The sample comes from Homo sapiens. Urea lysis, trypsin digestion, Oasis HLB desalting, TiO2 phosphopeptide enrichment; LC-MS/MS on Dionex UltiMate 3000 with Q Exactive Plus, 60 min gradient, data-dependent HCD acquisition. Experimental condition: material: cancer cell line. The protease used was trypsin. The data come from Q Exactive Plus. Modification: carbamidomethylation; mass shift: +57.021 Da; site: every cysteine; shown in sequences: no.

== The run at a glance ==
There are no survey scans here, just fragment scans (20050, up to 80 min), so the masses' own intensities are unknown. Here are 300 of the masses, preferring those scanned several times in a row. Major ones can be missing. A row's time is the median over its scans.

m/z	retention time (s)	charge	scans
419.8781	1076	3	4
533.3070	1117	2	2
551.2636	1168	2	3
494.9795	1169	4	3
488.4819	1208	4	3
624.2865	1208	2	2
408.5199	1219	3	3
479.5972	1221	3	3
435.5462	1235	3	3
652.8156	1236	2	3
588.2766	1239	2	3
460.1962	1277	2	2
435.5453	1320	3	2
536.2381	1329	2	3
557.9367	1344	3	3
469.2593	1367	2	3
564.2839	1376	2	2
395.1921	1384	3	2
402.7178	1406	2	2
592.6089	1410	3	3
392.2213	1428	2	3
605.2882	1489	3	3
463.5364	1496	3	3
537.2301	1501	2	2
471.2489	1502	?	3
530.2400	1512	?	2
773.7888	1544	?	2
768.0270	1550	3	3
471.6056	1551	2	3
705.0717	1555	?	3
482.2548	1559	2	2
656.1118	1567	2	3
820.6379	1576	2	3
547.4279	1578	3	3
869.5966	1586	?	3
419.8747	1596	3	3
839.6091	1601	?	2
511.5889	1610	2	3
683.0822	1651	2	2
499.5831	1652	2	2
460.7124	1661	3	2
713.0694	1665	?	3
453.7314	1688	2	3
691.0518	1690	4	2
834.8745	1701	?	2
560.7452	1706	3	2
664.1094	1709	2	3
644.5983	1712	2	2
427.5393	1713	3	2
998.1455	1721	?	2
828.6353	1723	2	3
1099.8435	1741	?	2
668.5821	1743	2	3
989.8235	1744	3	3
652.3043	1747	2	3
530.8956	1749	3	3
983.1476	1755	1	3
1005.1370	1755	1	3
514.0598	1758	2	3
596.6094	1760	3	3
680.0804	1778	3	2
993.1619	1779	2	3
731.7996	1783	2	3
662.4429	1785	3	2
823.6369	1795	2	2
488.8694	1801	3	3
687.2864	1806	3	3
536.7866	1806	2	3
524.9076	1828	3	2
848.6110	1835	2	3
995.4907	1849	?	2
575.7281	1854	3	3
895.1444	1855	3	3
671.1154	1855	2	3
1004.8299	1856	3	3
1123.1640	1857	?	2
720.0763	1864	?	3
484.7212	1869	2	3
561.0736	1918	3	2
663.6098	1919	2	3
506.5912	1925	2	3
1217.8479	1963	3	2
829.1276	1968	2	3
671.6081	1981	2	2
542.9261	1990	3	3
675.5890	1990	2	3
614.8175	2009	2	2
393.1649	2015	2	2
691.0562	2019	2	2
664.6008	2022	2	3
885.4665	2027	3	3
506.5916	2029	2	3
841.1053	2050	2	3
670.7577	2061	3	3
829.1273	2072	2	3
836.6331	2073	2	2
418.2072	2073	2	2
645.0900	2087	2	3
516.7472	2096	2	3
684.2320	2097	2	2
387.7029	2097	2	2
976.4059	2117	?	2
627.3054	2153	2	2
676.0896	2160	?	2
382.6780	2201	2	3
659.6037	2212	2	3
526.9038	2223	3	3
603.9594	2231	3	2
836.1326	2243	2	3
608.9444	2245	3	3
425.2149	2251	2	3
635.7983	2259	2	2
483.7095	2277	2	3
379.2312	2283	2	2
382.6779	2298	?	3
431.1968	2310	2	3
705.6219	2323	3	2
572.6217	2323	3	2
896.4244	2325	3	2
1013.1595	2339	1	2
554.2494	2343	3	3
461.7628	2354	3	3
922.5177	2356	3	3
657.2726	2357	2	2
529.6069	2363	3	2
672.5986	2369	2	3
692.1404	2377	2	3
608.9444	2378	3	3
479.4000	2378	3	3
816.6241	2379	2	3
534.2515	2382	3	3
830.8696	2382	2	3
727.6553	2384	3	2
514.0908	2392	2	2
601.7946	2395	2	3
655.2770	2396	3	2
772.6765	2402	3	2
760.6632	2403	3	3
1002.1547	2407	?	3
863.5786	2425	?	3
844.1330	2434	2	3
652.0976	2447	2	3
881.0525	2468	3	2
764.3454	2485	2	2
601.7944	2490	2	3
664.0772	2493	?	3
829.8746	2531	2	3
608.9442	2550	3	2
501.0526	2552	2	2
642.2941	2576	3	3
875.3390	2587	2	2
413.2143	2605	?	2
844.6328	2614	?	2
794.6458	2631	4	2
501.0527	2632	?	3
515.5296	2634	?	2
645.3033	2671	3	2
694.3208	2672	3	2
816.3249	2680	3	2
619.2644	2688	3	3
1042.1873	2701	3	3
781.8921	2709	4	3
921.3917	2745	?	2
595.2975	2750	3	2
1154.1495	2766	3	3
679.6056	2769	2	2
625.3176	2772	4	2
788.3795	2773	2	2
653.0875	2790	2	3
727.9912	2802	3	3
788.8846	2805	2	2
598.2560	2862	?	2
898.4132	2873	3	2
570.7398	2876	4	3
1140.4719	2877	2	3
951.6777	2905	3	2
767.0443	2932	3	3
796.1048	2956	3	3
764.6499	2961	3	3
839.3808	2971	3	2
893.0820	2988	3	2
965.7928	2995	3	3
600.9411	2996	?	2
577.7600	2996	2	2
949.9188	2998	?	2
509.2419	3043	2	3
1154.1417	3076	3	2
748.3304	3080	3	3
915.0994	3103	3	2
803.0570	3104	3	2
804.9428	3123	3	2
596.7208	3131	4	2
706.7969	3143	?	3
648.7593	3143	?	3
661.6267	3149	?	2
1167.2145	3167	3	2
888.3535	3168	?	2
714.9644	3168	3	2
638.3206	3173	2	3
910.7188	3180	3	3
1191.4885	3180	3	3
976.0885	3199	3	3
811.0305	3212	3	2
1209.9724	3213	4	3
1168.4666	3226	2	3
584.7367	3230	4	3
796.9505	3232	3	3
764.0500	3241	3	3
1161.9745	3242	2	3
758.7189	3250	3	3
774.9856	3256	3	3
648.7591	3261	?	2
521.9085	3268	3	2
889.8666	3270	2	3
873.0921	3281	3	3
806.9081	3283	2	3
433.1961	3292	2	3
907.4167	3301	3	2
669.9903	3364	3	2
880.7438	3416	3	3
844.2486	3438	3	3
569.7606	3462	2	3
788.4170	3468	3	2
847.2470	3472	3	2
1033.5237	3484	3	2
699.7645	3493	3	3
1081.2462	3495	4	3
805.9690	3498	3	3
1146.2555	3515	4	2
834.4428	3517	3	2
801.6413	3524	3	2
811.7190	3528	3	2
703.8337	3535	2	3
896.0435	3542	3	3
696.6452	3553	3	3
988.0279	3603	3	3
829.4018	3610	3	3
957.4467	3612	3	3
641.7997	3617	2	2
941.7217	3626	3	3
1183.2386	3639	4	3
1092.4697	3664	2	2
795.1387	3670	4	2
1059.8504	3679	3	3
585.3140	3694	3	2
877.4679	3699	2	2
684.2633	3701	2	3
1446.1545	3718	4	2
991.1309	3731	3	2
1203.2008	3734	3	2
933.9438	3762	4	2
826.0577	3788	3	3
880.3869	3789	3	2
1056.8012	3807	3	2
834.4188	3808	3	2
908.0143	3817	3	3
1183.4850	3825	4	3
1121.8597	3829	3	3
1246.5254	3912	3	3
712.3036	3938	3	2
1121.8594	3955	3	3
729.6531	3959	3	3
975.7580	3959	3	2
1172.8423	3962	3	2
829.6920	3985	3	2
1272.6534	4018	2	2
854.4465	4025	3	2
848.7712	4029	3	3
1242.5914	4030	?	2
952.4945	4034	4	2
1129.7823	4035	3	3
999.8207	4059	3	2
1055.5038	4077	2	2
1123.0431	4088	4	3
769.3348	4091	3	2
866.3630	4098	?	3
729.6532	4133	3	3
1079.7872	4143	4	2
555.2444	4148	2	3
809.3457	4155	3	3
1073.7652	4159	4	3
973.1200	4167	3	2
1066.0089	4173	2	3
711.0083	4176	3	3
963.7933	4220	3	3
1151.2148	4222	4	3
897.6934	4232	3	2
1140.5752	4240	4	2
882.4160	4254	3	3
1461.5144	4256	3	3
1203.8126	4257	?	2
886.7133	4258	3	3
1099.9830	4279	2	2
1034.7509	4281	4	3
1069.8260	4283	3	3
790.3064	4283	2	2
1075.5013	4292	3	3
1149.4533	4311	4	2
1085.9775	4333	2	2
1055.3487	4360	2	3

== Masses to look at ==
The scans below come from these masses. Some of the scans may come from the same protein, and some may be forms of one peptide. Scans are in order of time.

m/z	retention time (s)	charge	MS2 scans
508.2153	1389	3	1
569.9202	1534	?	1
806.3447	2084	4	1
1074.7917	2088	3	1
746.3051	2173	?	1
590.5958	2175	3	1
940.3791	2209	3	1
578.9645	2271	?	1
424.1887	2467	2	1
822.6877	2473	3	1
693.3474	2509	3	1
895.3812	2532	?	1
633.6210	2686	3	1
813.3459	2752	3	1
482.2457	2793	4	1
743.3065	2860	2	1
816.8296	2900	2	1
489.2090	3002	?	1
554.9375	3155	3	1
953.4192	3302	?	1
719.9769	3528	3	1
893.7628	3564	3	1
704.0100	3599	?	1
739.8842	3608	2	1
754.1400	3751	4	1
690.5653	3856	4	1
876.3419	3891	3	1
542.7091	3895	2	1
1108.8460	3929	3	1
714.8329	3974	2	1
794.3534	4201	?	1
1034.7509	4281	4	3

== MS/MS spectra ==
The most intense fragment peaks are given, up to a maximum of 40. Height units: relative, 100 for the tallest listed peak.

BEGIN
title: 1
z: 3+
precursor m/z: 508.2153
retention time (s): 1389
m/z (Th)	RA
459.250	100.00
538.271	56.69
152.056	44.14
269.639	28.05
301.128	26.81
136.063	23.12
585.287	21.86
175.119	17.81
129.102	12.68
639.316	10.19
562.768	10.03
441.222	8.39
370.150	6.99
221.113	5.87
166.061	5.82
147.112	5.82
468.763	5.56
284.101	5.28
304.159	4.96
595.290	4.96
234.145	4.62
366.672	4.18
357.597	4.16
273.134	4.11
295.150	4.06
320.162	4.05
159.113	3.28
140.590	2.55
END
Hits:
1) YHSVS(+79.97)TETPHER: 0.40
2) YHS(+79.97)VSTETPHER: 0.35
3) YHSVST(+79.97)ETPHER: 0.20
Fragments explained for the leading candidate:
y1	175.119
y3++	221.113
y4++	269.639
a2	273.134
b2	301.128
y2	304.159
y5++	320.162
b3-H2O	370.150
y3	441.222
y4	538.271
y10-H3PO4++	562.768
y5	639.316

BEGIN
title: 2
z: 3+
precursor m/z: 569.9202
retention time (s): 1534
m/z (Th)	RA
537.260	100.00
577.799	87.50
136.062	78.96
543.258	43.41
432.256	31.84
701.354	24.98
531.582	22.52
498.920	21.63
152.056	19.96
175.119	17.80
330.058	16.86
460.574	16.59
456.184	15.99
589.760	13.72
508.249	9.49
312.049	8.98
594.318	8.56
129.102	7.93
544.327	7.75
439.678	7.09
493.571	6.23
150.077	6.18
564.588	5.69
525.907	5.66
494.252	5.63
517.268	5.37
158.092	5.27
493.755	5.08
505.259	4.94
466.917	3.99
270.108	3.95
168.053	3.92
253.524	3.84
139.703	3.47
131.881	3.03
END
Hits:
1) DDRS(+79.97)PAREPGDVSAR: 0.90
Peaks accounted for:
y1-NH3	158.092
y1	175.119
PGD internal	270.108
y4	432.256
b7++	439.678
b4-H3PO4	456.184
y9++	493.755
y9++ iso1	494.252
precursor-H3PO4+++	537.260
y11++	577.799
b11-H3PO4++	589.760
y7	701.354

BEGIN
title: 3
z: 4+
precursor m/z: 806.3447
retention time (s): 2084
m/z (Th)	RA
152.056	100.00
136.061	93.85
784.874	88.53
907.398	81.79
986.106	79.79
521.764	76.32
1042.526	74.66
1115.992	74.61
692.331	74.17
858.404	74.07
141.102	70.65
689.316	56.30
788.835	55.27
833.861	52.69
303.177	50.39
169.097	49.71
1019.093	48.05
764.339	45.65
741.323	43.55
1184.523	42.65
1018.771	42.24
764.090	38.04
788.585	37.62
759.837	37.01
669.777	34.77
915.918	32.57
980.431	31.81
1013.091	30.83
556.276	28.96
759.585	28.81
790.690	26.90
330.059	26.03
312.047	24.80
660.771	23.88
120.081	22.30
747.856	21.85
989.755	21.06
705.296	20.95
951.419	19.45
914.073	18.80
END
Hits:
1) APSEEELHGDQTDFGQGSQS(+79.97)PQKQEEQR: 0.85
Peaks accounted for:
immonium F	120.081
a2	141.102
b2	169.097
y2	303.177
y8++	521.764
y9-H3PO4++	556.276
y10-NH3++	660.771
y5	689.316
y12-H3PO4++	692.331
b13++	705.296
y12++	741.323
y14-H3PO4++	784.874
y27++++	788.585
y27++++ iso1	788.835
y14++	833.861
y15-H3PO4++	858.404
y15++	907.398
y16-H3PO4++	915.918
y25+++	989.755
y26+++	1018.771
y8	1042.526

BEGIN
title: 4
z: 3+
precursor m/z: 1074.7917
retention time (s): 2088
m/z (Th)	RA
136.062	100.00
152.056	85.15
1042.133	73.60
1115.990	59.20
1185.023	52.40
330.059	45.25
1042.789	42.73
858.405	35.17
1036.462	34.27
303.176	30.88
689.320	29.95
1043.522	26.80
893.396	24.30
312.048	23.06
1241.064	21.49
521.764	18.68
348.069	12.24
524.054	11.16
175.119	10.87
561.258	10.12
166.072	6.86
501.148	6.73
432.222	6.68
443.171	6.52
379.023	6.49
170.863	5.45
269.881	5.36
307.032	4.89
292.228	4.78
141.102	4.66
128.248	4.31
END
The same neutral mass as scan 3, in a different charge state and at about the same time. Shared peaks include that scan's y2, y5 and y8++.
Hits:
1) APSEEELHGDQTDFGQGSQS(+79.97)PQKQEEQR: 0.65
2) APSEEELHGDQTDFGQGS(+79.97)QSPQKQEEQR: 0.25
Fragments explained for the leading candidate:
a2	141.102
y1	175.119
y2	303.176
y3	432.222
y8++	521.764
y4	561.258
y5	689.320
y15-H3PO4++	858.405
b8	893.396
precursor-H3PO4+++	1042.133
y21-H3PO4++	1185.023

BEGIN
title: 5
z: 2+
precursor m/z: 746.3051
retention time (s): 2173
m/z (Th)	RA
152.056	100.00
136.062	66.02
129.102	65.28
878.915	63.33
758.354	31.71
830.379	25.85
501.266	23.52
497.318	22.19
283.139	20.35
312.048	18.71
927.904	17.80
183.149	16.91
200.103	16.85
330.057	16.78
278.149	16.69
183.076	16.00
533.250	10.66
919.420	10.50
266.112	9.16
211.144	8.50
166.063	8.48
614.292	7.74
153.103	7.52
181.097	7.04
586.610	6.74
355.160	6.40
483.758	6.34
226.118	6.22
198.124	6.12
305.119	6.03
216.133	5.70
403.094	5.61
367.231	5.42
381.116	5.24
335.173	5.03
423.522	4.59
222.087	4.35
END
Hits:
1) KSTS(+79.97)PSNSDTEMK: 0.15
2) KSTSPS(+79.97)NSDTEMK: 0.15
3) KSTSPSNS(+79.97)DTEMK: 0.15
4) KST(+79.97)SPSNSDTEMK: 0.10
Fragments explained for the leading candidate:
y1-H2O	129.102
b2-H2O	198.124
b2	216.133
y2	278.149

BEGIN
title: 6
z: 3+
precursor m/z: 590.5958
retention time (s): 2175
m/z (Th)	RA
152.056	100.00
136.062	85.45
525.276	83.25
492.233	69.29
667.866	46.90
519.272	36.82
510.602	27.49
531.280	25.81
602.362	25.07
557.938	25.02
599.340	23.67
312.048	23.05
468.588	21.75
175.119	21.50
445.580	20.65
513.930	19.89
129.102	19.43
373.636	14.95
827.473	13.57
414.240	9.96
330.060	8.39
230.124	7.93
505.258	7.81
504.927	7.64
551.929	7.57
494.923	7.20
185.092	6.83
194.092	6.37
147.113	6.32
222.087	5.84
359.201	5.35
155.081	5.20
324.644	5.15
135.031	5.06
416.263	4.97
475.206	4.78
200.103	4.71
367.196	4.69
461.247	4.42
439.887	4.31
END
Hits:
1) S(+79.97)TS(+79.97)HDRVPQSVQIR: 0.50
2) S(+79.97)T(+79.97)SHDRVPQSVQIR: 0.35
3) ST(+79.97)S(+79.97)HDRVPQSVQIR: 0.10
Fragments explained for the leading candidate:
y1	175.119
b6-H3PO4++	373.636
y7++	414.240
y3	416.263
y11+++	445.580
precursor-H3PO4+++	557.938
y10++	599.340
y5	602.362
y11++	667.866
y7	827.473

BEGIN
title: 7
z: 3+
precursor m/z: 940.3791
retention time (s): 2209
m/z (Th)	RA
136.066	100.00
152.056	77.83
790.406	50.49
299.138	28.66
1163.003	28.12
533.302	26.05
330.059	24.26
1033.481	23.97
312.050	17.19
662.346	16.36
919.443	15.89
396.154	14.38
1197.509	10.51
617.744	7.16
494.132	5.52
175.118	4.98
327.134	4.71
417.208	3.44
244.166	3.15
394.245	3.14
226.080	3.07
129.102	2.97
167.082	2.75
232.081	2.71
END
Hits:
1) YYS(+79.97)PCEEHPAETNQNEGAESGTIR: 0.85
Peaks accounted for:
y1	175.118
a2	299.138
b2	327.134
b3-H3PO4	396.154
b3	494.132
y5	533.302
y6	662.346
y8	790.406
y9	919.443
y10	1033.481

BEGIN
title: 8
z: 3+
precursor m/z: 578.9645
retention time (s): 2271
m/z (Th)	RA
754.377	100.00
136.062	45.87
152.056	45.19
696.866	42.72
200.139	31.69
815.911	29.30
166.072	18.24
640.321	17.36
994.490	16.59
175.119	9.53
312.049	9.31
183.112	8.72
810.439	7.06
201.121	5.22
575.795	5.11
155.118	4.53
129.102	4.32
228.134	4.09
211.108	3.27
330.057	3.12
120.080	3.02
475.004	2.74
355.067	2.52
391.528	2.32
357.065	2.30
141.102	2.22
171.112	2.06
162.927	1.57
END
Hits:
1) LGGLDTRPHY(+79.97)ITRR: 0.65
2) LGGLDTRPHYIT(+79.97)RR: 0.15
3) LGGLDT(+79.97)RPHYITRR: 0.10
Fragments explained for the leading candidate:
b2	171.112
y1	175.119
a3	200.139
b3	228.134
y9++	640.321
y11++	754.377
b8	810.439

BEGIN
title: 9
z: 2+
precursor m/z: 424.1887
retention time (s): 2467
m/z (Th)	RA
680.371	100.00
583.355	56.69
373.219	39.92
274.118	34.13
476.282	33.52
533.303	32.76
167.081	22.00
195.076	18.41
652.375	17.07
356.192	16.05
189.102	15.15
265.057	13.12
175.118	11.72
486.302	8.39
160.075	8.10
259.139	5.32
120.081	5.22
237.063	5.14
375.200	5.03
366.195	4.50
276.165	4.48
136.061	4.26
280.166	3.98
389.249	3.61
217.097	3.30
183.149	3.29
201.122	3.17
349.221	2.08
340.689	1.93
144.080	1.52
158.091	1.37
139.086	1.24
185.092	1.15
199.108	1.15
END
Hits:
1) S(+79.97)FGSITR: 0.99
Peaks accounted for:
immonium F	120.081
y1-NH3	158.091
y1	175.118
SI internal	201.122
b2-H3PO4	217.097
y2-NH3	259.139
b3-H3PO4	274.118
y2	276.165
y6++	340.689
precursor-H3PO4++	375.200
y3	389.249
y4	476.282
y5	533.303
y6	680.371

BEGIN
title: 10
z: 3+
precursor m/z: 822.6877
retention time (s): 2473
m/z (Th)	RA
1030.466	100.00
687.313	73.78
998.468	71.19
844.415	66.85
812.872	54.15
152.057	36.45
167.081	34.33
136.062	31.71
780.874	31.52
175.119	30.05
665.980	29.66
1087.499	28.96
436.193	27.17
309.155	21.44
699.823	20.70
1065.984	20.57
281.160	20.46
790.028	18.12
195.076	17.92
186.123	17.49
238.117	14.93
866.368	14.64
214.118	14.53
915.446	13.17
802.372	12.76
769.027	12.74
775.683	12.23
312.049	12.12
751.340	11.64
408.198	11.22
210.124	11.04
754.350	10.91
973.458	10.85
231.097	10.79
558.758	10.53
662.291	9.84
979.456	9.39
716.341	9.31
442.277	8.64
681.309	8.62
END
Hits:
1) AS(+79.97)PAPGSGHPEGPGAHLDM(+15.99)NSLDR: 0.90
Peaks accounted for:
y1	175.119
b3-H3PO4	238.117
b4-H3PO4	309.155
PGSGH internal	436.193
y9++	558.758
y13++	699.823
y6	751.340
y15-CH4SO++	780.874
precursor-H3PO4+++	790.028
y7-CH4SO	802.372
y15++	812.872
y7	866.368
y8	979.456
y20-CH4SO++	998.468
y20++	1030.466
y21++	1065.984

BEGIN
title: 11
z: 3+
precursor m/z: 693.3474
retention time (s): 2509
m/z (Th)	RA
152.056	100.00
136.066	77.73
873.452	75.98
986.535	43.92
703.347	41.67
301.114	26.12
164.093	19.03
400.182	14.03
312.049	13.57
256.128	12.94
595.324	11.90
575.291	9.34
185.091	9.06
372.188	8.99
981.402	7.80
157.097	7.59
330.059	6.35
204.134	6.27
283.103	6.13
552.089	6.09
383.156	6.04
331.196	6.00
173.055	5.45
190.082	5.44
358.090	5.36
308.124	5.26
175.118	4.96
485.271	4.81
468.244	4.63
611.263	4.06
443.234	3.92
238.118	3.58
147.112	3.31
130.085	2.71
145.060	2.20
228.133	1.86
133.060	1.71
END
Hits: no peptide assigned

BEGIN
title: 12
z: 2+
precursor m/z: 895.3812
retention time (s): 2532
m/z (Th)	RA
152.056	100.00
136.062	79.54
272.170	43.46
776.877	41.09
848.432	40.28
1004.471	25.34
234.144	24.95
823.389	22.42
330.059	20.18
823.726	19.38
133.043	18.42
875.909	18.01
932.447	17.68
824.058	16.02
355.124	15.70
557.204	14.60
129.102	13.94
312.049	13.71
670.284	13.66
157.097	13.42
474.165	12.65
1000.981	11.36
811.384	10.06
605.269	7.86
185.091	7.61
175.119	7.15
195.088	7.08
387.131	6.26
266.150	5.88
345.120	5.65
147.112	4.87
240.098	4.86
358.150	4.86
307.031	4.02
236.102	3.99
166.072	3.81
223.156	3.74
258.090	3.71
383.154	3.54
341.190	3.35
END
Hits:
1) SPCETISS(+79.97)PSSTLESK: 0.60
2) SPCETIS(+79.97)SPSSTLESK: 0.25
3) SPCET(+79.97)ISSPSSTLESK: 0.05
Fragments explained for the leading candidate:
y1-H2O	129.102
immonium C(cam)	133.043
y1	147.112
a2	157.097
b2	185.091
y2	234.144
b3	345.120
PCE internal	387.131
b4	474.165
b5-H2O	557.204
b6-H2O	670.284
y8	848.432

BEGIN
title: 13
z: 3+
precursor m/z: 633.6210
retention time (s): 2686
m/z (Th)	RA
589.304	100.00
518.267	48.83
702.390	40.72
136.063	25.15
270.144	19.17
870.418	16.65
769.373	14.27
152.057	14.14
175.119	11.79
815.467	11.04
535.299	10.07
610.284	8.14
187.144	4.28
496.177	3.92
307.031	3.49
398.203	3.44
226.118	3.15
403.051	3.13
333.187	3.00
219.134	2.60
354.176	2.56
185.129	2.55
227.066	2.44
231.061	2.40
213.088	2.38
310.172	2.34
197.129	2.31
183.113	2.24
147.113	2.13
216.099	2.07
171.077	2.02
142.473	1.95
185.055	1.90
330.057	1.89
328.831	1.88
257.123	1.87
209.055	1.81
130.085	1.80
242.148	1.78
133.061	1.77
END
Hits:
1) TS(+79.97)VQTEDDQLIAGQSAR: 0.75
2) T(+79.97)SVQTEDDQLIAGQSAR: 0.25
Fragments explained for the leading candidate:
b2-H3PO4	171.077
y1	175.119
IA internal	185.129
QS internal	216.099
DD internal	231.061
QL internal	242.148
AGQ internal	257.123
b3-H3PO4	270.144
y3	333.187
b4-H3PO4	398.203
b4	496.177
y5	518.267
y6	589.304
y7	702.390
y8	815.467

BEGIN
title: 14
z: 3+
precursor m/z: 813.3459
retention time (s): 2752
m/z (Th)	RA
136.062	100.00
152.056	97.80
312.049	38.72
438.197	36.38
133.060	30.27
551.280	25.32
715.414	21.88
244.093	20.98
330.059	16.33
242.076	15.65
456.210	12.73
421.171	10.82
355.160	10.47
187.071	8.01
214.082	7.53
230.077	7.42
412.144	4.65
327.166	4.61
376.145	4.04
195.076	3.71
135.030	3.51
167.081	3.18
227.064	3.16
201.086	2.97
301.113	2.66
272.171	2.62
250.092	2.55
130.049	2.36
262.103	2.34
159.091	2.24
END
Hits:
1) EENN(+0.98)DS(+79.97)TENPQQGQGRQNAIK: 0.10
2) EEN(+0.98)NDS(+79.97)TENPQQGQGRQNAIK: 0.10
3) EENNDS(+79.97)TENPQQGQGRQN(+0.98)AIK: 0.10
4) EENNDS(+79.97)TEN(+0.98)PQQGQGRQNAIK: 0.05
Fragments explained for the leading candidate: nothing assigned

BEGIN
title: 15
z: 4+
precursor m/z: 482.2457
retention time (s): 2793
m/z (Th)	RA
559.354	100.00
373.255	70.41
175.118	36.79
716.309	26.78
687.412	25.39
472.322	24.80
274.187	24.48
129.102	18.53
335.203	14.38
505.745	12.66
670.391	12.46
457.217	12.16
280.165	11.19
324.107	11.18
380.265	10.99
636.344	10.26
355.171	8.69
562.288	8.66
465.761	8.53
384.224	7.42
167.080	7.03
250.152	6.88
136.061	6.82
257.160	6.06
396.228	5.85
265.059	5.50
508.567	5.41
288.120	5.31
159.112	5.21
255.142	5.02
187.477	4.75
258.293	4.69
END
Hits:
1) ERS(+79.97)PALKS(+79.97)PLQSVVVR: 0.99
Peaks accounted for:
y1	175.118
y2-NH3	257.160
S(+79.97)P internal	265.059
y2	274.187
RS(+79.97) internal	324.107
y6-H2O++	335.203
b3-H3PO4	355.171
y3	373.255
y4	472.322
y5	559.354
b6-H3PO4	636.344
y6-NH3	670.391
y6	687.412
b6-H2O	716.309

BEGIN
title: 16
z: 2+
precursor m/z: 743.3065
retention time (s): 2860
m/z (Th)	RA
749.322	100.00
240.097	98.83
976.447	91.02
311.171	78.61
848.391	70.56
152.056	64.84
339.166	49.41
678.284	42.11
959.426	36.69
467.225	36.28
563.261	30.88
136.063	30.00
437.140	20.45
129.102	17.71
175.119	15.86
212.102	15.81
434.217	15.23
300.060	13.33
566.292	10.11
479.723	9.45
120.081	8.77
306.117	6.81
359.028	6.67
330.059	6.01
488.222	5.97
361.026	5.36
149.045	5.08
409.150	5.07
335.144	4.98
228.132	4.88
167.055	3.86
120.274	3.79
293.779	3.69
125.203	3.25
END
Hits: not identified

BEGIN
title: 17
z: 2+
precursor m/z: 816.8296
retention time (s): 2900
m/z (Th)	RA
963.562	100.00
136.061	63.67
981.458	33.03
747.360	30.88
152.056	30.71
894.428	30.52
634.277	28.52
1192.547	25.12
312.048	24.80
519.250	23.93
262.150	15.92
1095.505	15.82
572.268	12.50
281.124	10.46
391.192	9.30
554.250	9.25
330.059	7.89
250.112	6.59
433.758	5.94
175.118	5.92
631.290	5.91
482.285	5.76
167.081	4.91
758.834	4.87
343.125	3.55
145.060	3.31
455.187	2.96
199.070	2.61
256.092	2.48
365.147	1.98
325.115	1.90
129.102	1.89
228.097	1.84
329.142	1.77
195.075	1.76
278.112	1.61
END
Hits:
1) GSES(+79.97)PNSFLDQESR: 0.99
Peaks accounted for:
b2	145.060
y1	175.118
b3-H2O	256.092
y2	262.150
b4-H3PO4	343.125
y3	391.192
y4	519.250
y11-H3PO4++	631.290
y5	634.277
y6	747.360
y7	894.428
y8	981.458
y9	1095.505
y10	1192.547

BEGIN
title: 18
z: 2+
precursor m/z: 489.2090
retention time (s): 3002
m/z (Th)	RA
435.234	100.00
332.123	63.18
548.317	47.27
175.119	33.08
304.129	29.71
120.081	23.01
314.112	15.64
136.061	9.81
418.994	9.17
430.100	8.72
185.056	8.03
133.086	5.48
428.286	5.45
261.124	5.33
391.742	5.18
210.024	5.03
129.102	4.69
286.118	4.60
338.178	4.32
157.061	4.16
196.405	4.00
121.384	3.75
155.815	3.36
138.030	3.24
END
Hits:
1) S(+79.97)DFIPYR: 0.99
Peaks accounted for:
immonium F	120.081
y1	175.119
b2-H3PO4	185.056
PY internal	261.124
b3-H3PO4	332.123
y2	338.178
b3	430.100
y3	435.234
y4	548.317

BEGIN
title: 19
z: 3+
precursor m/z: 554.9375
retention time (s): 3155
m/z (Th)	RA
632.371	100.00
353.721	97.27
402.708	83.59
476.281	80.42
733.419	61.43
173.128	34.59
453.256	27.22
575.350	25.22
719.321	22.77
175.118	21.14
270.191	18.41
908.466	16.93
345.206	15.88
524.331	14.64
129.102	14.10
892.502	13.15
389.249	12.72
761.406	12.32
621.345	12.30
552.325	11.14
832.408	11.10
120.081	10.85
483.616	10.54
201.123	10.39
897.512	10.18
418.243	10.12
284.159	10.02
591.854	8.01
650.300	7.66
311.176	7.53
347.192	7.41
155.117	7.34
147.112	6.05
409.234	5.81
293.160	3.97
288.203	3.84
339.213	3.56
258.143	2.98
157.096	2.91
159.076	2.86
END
Hits:
1) RLS(+79.97)NVS(+79.97)LTGVSTIR: 0.99
Peaks accounted for:
GV-CO internal	129.102
GV internal	157.096
TG internal	159.076
y1	175.118
TGV internal	258.143
b2	270.191
y2	288.203
b3-H3PO4	339.213
y3	389.249
b4-H3PO4	453.256
y4	476.281
b5-H3PO4	552.325
y5	575.350
y6	632.371
b5	650.300
b6-H3PO4	719.321
y7	733.419
b7-H3PO4	832.408

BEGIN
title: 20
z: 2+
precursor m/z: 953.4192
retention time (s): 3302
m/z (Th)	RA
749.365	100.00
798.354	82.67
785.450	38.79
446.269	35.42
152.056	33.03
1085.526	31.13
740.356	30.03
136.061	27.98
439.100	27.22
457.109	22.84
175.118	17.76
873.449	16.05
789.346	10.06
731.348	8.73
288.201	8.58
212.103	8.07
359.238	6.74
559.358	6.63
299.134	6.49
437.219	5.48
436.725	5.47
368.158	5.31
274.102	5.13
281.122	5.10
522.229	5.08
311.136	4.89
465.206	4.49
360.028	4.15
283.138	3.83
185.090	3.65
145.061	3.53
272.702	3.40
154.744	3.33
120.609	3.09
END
Hits:
1) (-17.03)-QAGAPGGSSGSGGS(+79.97)PELSALR: 0.60
2) (-17.03)-QAGAPGGSS(+79.97)GSGGSPELSALR: 0.10
3) (-17.03)-QAGAPGGSSGS(+79.97)GGSPELSALR: 0.10
4) (-17.03)-QAGAPGGS(+79.97)SGSGGSPELSALR: 0.10
Fragments explained for the leading candidate:
GS internal	145.061
y1	175.118
a3	212.103
a4	283.138
y2	288.201
PGGS internal	299.134
b4	311.136
y3	359.238
y4	446.269
b6	465.206
b7	522.229
y5	559.358
y17-H3PO4++	749.365
y7	785.450
y17-H2O++	789.346
y17++	798.354

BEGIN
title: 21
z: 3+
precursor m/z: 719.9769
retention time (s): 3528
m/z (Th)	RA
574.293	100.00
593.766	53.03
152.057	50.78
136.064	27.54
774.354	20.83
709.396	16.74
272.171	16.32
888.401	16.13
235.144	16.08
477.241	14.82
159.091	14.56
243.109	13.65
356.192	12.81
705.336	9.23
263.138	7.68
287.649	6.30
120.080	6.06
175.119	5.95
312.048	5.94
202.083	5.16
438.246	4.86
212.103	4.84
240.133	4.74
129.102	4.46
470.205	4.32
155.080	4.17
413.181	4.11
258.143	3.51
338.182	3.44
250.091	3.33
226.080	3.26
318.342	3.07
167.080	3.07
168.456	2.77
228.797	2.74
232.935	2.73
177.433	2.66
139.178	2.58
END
Hits:
1) QNLWFANPGGSNS(+79.97)MPSQSR: 0.95
Peaks accounted for:
immonium F	120.080
PG internal	155.080
immonium W	159.091
y1	175.119
SN internal	202.083
NP internal	212.103
b2-NH3	226.080
b2	243.109
y5++	287.649
b3-H2O	338.182
b3	356.192
y4	477.241
y5	574.293
y12-H3PO4++	593.766
y6	705.336
y7-H3PO4	774.354
y8-H3PO4	888.401

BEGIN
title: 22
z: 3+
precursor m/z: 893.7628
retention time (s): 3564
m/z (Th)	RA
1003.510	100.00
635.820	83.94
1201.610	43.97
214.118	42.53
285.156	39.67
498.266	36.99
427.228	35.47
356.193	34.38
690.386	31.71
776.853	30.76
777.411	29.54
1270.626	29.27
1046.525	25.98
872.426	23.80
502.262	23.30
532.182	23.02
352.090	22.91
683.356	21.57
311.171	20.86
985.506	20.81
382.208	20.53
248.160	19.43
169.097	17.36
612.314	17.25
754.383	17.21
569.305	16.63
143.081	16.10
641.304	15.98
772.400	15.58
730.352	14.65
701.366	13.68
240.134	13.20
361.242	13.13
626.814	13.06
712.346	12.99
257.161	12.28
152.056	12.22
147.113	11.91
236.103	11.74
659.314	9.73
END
Hits:
1) AAAAAAAATMALAAPSS(+79.97)PTPESPTMLTK: 0.90
2) AAAAAAAATMALAAPS(+79.97)SPTPESPTMLTK: 0.05
Fragments explained for the leading candidate:
b2	143.081
y1	147.113
AP internal	169.097
b3	214.118
AAP internal	240.134
y2	248.160
a4	257.161
b4	285.156
PSS(+79.97) internal	352.090
b5	356.193
y3	361.242
b6	427.228
b7	498.266
y9++	502.262
b8	569.305
y12-H3PO4++	635.820
y6	690.386
y14++	776.853
y7	777.411
b11	872.426
b12	985.506
y9	1003.510
y11	1201.610
y12-H3PO4	1270.626

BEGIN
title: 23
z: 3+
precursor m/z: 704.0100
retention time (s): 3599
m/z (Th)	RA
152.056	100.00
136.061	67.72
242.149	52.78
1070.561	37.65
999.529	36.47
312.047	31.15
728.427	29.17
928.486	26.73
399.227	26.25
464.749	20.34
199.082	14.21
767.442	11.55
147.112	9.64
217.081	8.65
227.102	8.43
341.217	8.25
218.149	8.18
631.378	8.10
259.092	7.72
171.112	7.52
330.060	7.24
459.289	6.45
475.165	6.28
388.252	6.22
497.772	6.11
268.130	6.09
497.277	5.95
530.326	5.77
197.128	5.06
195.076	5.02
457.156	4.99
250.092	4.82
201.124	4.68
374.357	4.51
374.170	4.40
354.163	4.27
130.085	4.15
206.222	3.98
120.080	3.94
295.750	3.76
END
Hits:
1) GAILSEEELAAMS(+79.97)PTAAAVAK: 0.99
Peaks accounted for:
y1-NH3	130.085
y1	147.112
AV internal	171.112
y2-NH3	201.124
SE internal	217.081
y2	218.149
b3	242.149
EE internal	259.092
y4	388.252
y9-H3PO4++	399.227
y5	459.289
y10-H3PO4++	464.749
SEEE internal	475.165
y6	530.326
y7	631.378
y8	728.427
y10-H3PO4	928.486
y11-H3PO4	999.529
y12-H3PO4	1070.561

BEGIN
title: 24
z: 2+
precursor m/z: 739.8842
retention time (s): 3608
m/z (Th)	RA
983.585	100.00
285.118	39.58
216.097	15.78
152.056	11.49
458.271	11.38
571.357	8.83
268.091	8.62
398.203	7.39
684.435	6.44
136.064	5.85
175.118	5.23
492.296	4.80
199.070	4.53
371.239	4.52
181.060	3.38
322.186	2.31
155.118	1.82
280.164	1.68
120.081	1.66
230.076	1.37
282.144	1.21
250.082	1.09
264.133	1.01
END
Hits:
1) SQS(+79.97)LPTTLLSPVR: 0.99
Peaks accounted for:
y1	175.118
b2-NH3	199.070
b2	216.097
b3-H3PO4	285.118
y3	371.239
b4-H3PO4	398.203
y4	458.271
y9++	492.296
y5	571.357
y6	684.435
y9	983.585

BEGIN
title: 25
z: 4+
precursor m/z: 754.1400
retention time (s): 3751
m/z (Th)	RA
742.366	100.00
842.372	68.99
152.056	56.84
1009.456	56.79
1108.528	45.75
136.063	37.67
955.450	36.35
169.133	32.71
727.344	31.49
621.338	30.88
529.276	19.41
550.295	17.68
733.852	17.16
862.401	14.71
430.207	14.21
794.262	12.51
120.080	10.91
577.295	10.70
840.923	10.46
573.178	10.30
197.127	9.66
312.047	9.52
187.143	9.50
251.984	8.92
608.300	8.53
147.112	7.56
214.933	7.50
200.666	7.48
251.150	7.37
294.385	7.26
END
Hits: unknown

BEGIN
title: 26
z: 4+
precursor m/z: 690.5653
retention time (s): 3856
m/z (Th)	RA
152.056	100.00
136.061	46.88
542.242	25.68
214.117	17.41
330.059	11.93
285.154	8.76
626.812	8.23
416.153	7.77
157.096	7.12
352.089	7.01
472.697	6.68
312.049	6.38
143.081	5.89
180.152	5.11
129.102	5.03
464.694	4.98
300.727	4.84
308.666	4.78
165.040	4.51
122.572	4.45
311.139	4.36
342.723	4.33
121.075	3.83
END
Hits:
1) AAAAAAAATMALAAPSS(+79.97)PTPES(+79.97)PTMLTK: 0.20
2) AAAAAAAATMALAAPSSPT(+79.97)PES(+79.97)PTMLTK: 0.05
3) AAAAAAAATMALAAPSS(+79.97)PTPESPTMLT(+79.97)K: 0.05
4) AAAAAAAATMALAAPS(+79.97)SPTPES(+79.97)PTMLTK: 0.05
Fragments explained for the leading candidate:
y1-H2O	129.102
b2	143.081
b3	214.117
b4	285.154
y9++	542.242

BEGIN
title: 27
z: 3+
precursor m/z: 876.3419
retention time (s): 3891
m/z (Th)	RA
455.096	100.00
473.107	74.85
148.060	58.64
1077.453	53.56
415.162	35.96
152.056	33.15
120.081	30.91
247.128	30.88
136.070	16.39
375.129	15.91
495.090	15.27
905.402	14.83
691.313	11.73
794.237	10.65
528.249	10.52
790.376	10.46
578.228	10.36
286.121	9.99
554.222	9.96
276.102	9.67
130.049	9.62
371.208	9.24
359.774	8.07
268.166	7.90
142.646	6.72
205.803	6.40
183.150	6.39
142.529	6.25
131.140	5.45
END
Hits:
1) LPGMEYVDGDFQCHTFDS(+79.97)SNVE: 0.40
2) LPGMEYVDGDFQCHTFDSS(+79.97)NVE: 0.30
3) LPGMEYVDGDFQCHT(+79.97)FDSSNVE: 0.20
Fragments explained for the leading candidate:
immonium F	120.081
y1-H2O	130.049
y1	148.060
a2	183.150
y2	247.128
b3	268.166
PGM internal	286.121
PGME internal	415.162
b5	528.249
PGMEY internal	578.228
b6	691.313
b7	790.376
b8	905.402
b10	1077.453

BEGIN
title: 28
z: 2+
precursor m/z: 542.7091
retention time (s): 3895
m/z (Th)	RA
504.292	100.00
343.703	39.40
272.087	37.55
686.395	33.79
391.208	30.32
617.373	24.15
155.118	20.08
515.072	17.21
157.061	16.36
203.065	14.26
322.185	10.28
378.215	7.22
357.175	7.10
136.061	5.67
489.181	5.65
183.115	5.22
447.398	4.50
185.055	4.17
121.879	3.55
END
Hits:
1) SDS(+79.97)LLS(+79.97)FR: 0.70
2) S(+79.97)DSLLS(+79.97)FR: 0.25
Fragments explained for the leading candidate:
b2-H2O	185.055
b2	203.065
b3-H3PO4	272.087
y2	322.185
y3-H3PO4	391.208
y3	489.181
y4-H3PO4	504.292
y5-H3PO4	617.373

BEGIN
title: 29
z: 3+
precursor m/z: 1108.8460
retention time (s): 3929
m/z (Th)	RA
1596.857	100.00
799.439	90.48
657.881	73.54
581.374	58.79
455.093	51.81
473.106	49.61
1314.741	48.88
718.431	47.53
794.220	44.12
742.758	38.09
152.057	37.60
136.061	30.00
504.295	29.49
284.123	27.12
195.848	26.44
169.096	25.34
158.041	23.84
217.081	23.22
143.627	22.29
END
Hits: no peptide assigned

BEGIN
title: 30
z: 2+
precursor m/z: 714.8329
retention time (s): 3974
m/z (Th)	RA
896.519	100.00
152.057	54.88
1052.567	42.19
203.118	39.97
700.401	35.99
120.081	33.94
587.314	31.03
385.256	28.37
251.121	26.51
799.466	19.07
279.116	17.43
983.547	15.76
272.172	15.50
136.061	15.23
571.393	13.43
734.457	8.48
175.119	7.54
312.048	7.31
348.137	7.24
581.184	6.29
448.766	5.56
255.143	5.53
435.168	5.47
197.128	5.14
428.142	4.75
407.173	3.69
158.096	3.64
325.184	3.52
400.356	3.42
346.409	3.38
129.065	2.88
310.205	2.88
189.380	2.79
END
Hits:
1) FMS(+79.97)SPVLSDLPR: 0.95
Peaks accounted for:
immonium F	120.081
y1	175.119
PV internal	197.128
a2	251.121
y2-NH3	255.143
y2	272.172
b2	279.116
b3-H3PO4	348.137
y3	385.256
b4-H3PO4	435.168
y8++	448.766
y5	587.314
y6	700.401
y7	799.466
y8	896.519
y9	983.547
y10-H3PO4	1052.567

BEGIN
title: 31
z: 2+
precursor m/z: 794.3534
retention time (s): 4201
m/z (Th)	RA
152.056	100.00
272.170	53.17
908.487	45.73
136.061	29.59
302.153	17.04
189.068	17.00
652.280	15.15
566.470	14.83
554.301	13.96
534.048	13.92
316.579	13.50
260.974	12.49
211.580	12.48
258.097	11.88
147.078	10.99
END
Hits:
1) MGLLS(+79.97)PSGIGGVS(+79.97)PR: 0.90
Peaks accounted for:
b2	189.068
y2	272.170
b3	302.153
y6-H3PO4	554.301
y6	652.280
y10-H3PO4	908.487

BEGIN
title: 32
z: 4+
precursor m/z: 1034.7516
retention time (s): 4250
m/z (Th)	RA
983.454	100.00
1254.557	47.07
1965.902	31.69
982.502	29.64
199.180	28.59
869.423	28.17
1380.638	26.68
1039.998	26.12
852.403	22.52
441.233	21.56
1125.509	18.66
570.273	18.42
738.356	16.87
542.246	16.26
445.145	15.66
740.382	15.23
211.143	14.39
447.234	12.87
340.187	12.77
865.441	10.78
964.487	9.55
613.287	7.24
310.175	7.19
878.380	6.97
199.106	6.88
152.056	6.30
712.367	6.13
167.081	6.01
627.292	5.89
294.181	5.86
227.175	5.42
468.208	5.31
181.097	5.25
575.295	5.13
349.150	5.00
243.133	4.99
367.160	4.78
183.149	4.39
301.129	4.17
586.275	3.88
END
Hits: no confident match

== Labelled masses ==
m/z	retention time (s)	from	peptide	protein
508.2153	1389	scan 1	YHSVS(+79.97)TETPHER (site uncertain)	TBC1D1
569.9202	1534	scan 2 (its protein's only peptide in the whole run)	DDRS(+79.97)PAREPGDVSAR	IQCJ-SCHIP1 (or a close relative) (rests on one peptide)
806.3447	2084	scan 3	APSEEELHGDQTDFGQGSQS(+79.97)PQKQEEQR	SSH3
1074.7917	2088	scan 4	APSEEELHGDQTDFGQGSQS(+79.97)PQKQEEQR (site uncertain)	SSH3
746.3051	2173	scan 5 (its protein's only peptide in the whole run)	KSTS(+79.97)PSNSDTEMK (only a guess)	PIERCE2, if the peptide is right (rests on one peptide)
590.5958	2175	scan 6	S(+79.97)TS(+79.97)HDRVPQSVQIR (site uncertain)	ARHGAP21
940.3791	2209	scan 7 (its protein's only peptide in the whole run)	YYS(+79.97)PCEEHPAETNQNEGAESGTIR	ARHGEF35 (rests on one peptide)
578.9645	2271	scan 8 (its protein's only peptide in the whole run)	LGGLDTRPHY(+79.97)ITRR (site uncertain)	VPS52 (rests on one peptide)
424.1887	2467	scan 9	S(+79.97)FGSITR	FLNC
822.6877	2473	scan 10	AS(+79.97)PAPGSGHPEGPGAHLDM(+15.99)NSLDR	TOMM70
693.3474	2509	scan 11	unknown	-
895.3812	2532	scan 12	SPCETISS(+79.97)PSSTLESK (site uncertain)	TANC1
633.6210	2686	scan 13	TS(+79.97)VQTEDDQLIAGQSAR (site uncertain)	CTNNA1 (or a close relative)
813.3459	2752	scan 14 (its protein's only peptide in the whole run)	EENN(+0.98)DS(+79.97)TENPQQGQGRQNAIK (only a guess)	ARHGAP24, if the peptide is right (rests on one peptide)
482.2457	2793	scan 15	ERS(+79.97)PALKS(+79.97)PLQSVVVR	THRAP3
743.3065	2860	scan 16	unknown	-
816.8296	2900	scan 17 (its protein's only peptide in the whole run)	GSES(+79.97)PNSFLDQESR	CNK3/IPCEF1 (or a close relative) (rests on one peptide)
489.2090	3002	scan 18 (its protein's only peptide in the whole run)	S(+79.97)DFIPYR	KIF1C (rests on one peptide)
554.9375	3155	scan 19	RLS(+79.97)NVS(+79.97)LTGVSTIR	PRKD1
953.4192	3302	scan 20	(-17.03)-QAGAPGGSSGSGGS(+79.97)PELSALR (site uncertain)	AMOTL2
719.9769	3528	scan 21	QNLWFANPGGSNS(+79.97)MPSQSR	SAMD4B
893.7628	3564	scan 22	AAAAAAAATMALAAPSS(+79.97)PTPESPTMLTK (site uncertain)	INCENP
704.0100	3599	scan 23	GAILSEEELAAMS(+79.97)PTAAAVAK	TPR
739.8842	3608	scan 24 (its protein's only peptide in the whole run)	SQS(+79.97)LPTTLLSPVR	ITPRID2 (rests on one peptide)
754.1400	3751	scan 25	unknown	-
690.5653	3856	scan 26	AAAAAAAATMALAAPSS(+79.97)PTPES(+79.97)PTMLTK (only a guess)	INCENP, if the peptide is right
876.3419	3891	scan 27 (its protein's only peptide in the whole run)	LPGMEYVDGDFQCHTFDS(+79.97)SNVE (site uncertain)	IGFBP5 (rests on one peptide)
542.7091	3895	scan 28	SDS(+79.97)LLS(+79.97)FR (site uncertain)	CDC42EP1
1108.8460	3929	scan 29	unknown	-
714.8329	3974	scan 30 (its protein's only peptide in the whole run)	FMS(+79.97)SPVLSDLPR	PRR5L (rests on one peptide)
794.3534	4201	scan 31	MGLLS(+79.97)PSGIGGVS(+79.97)PR	SAMD4B
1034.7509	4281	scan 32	unknown	-

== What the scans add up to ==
- Scans 21 and 31: 2 peptides of Protein Smaug homolog 2 (SAMD4B, Q5PRF9). These scans cover residues 588-602 and 616-634 of its 694 residues.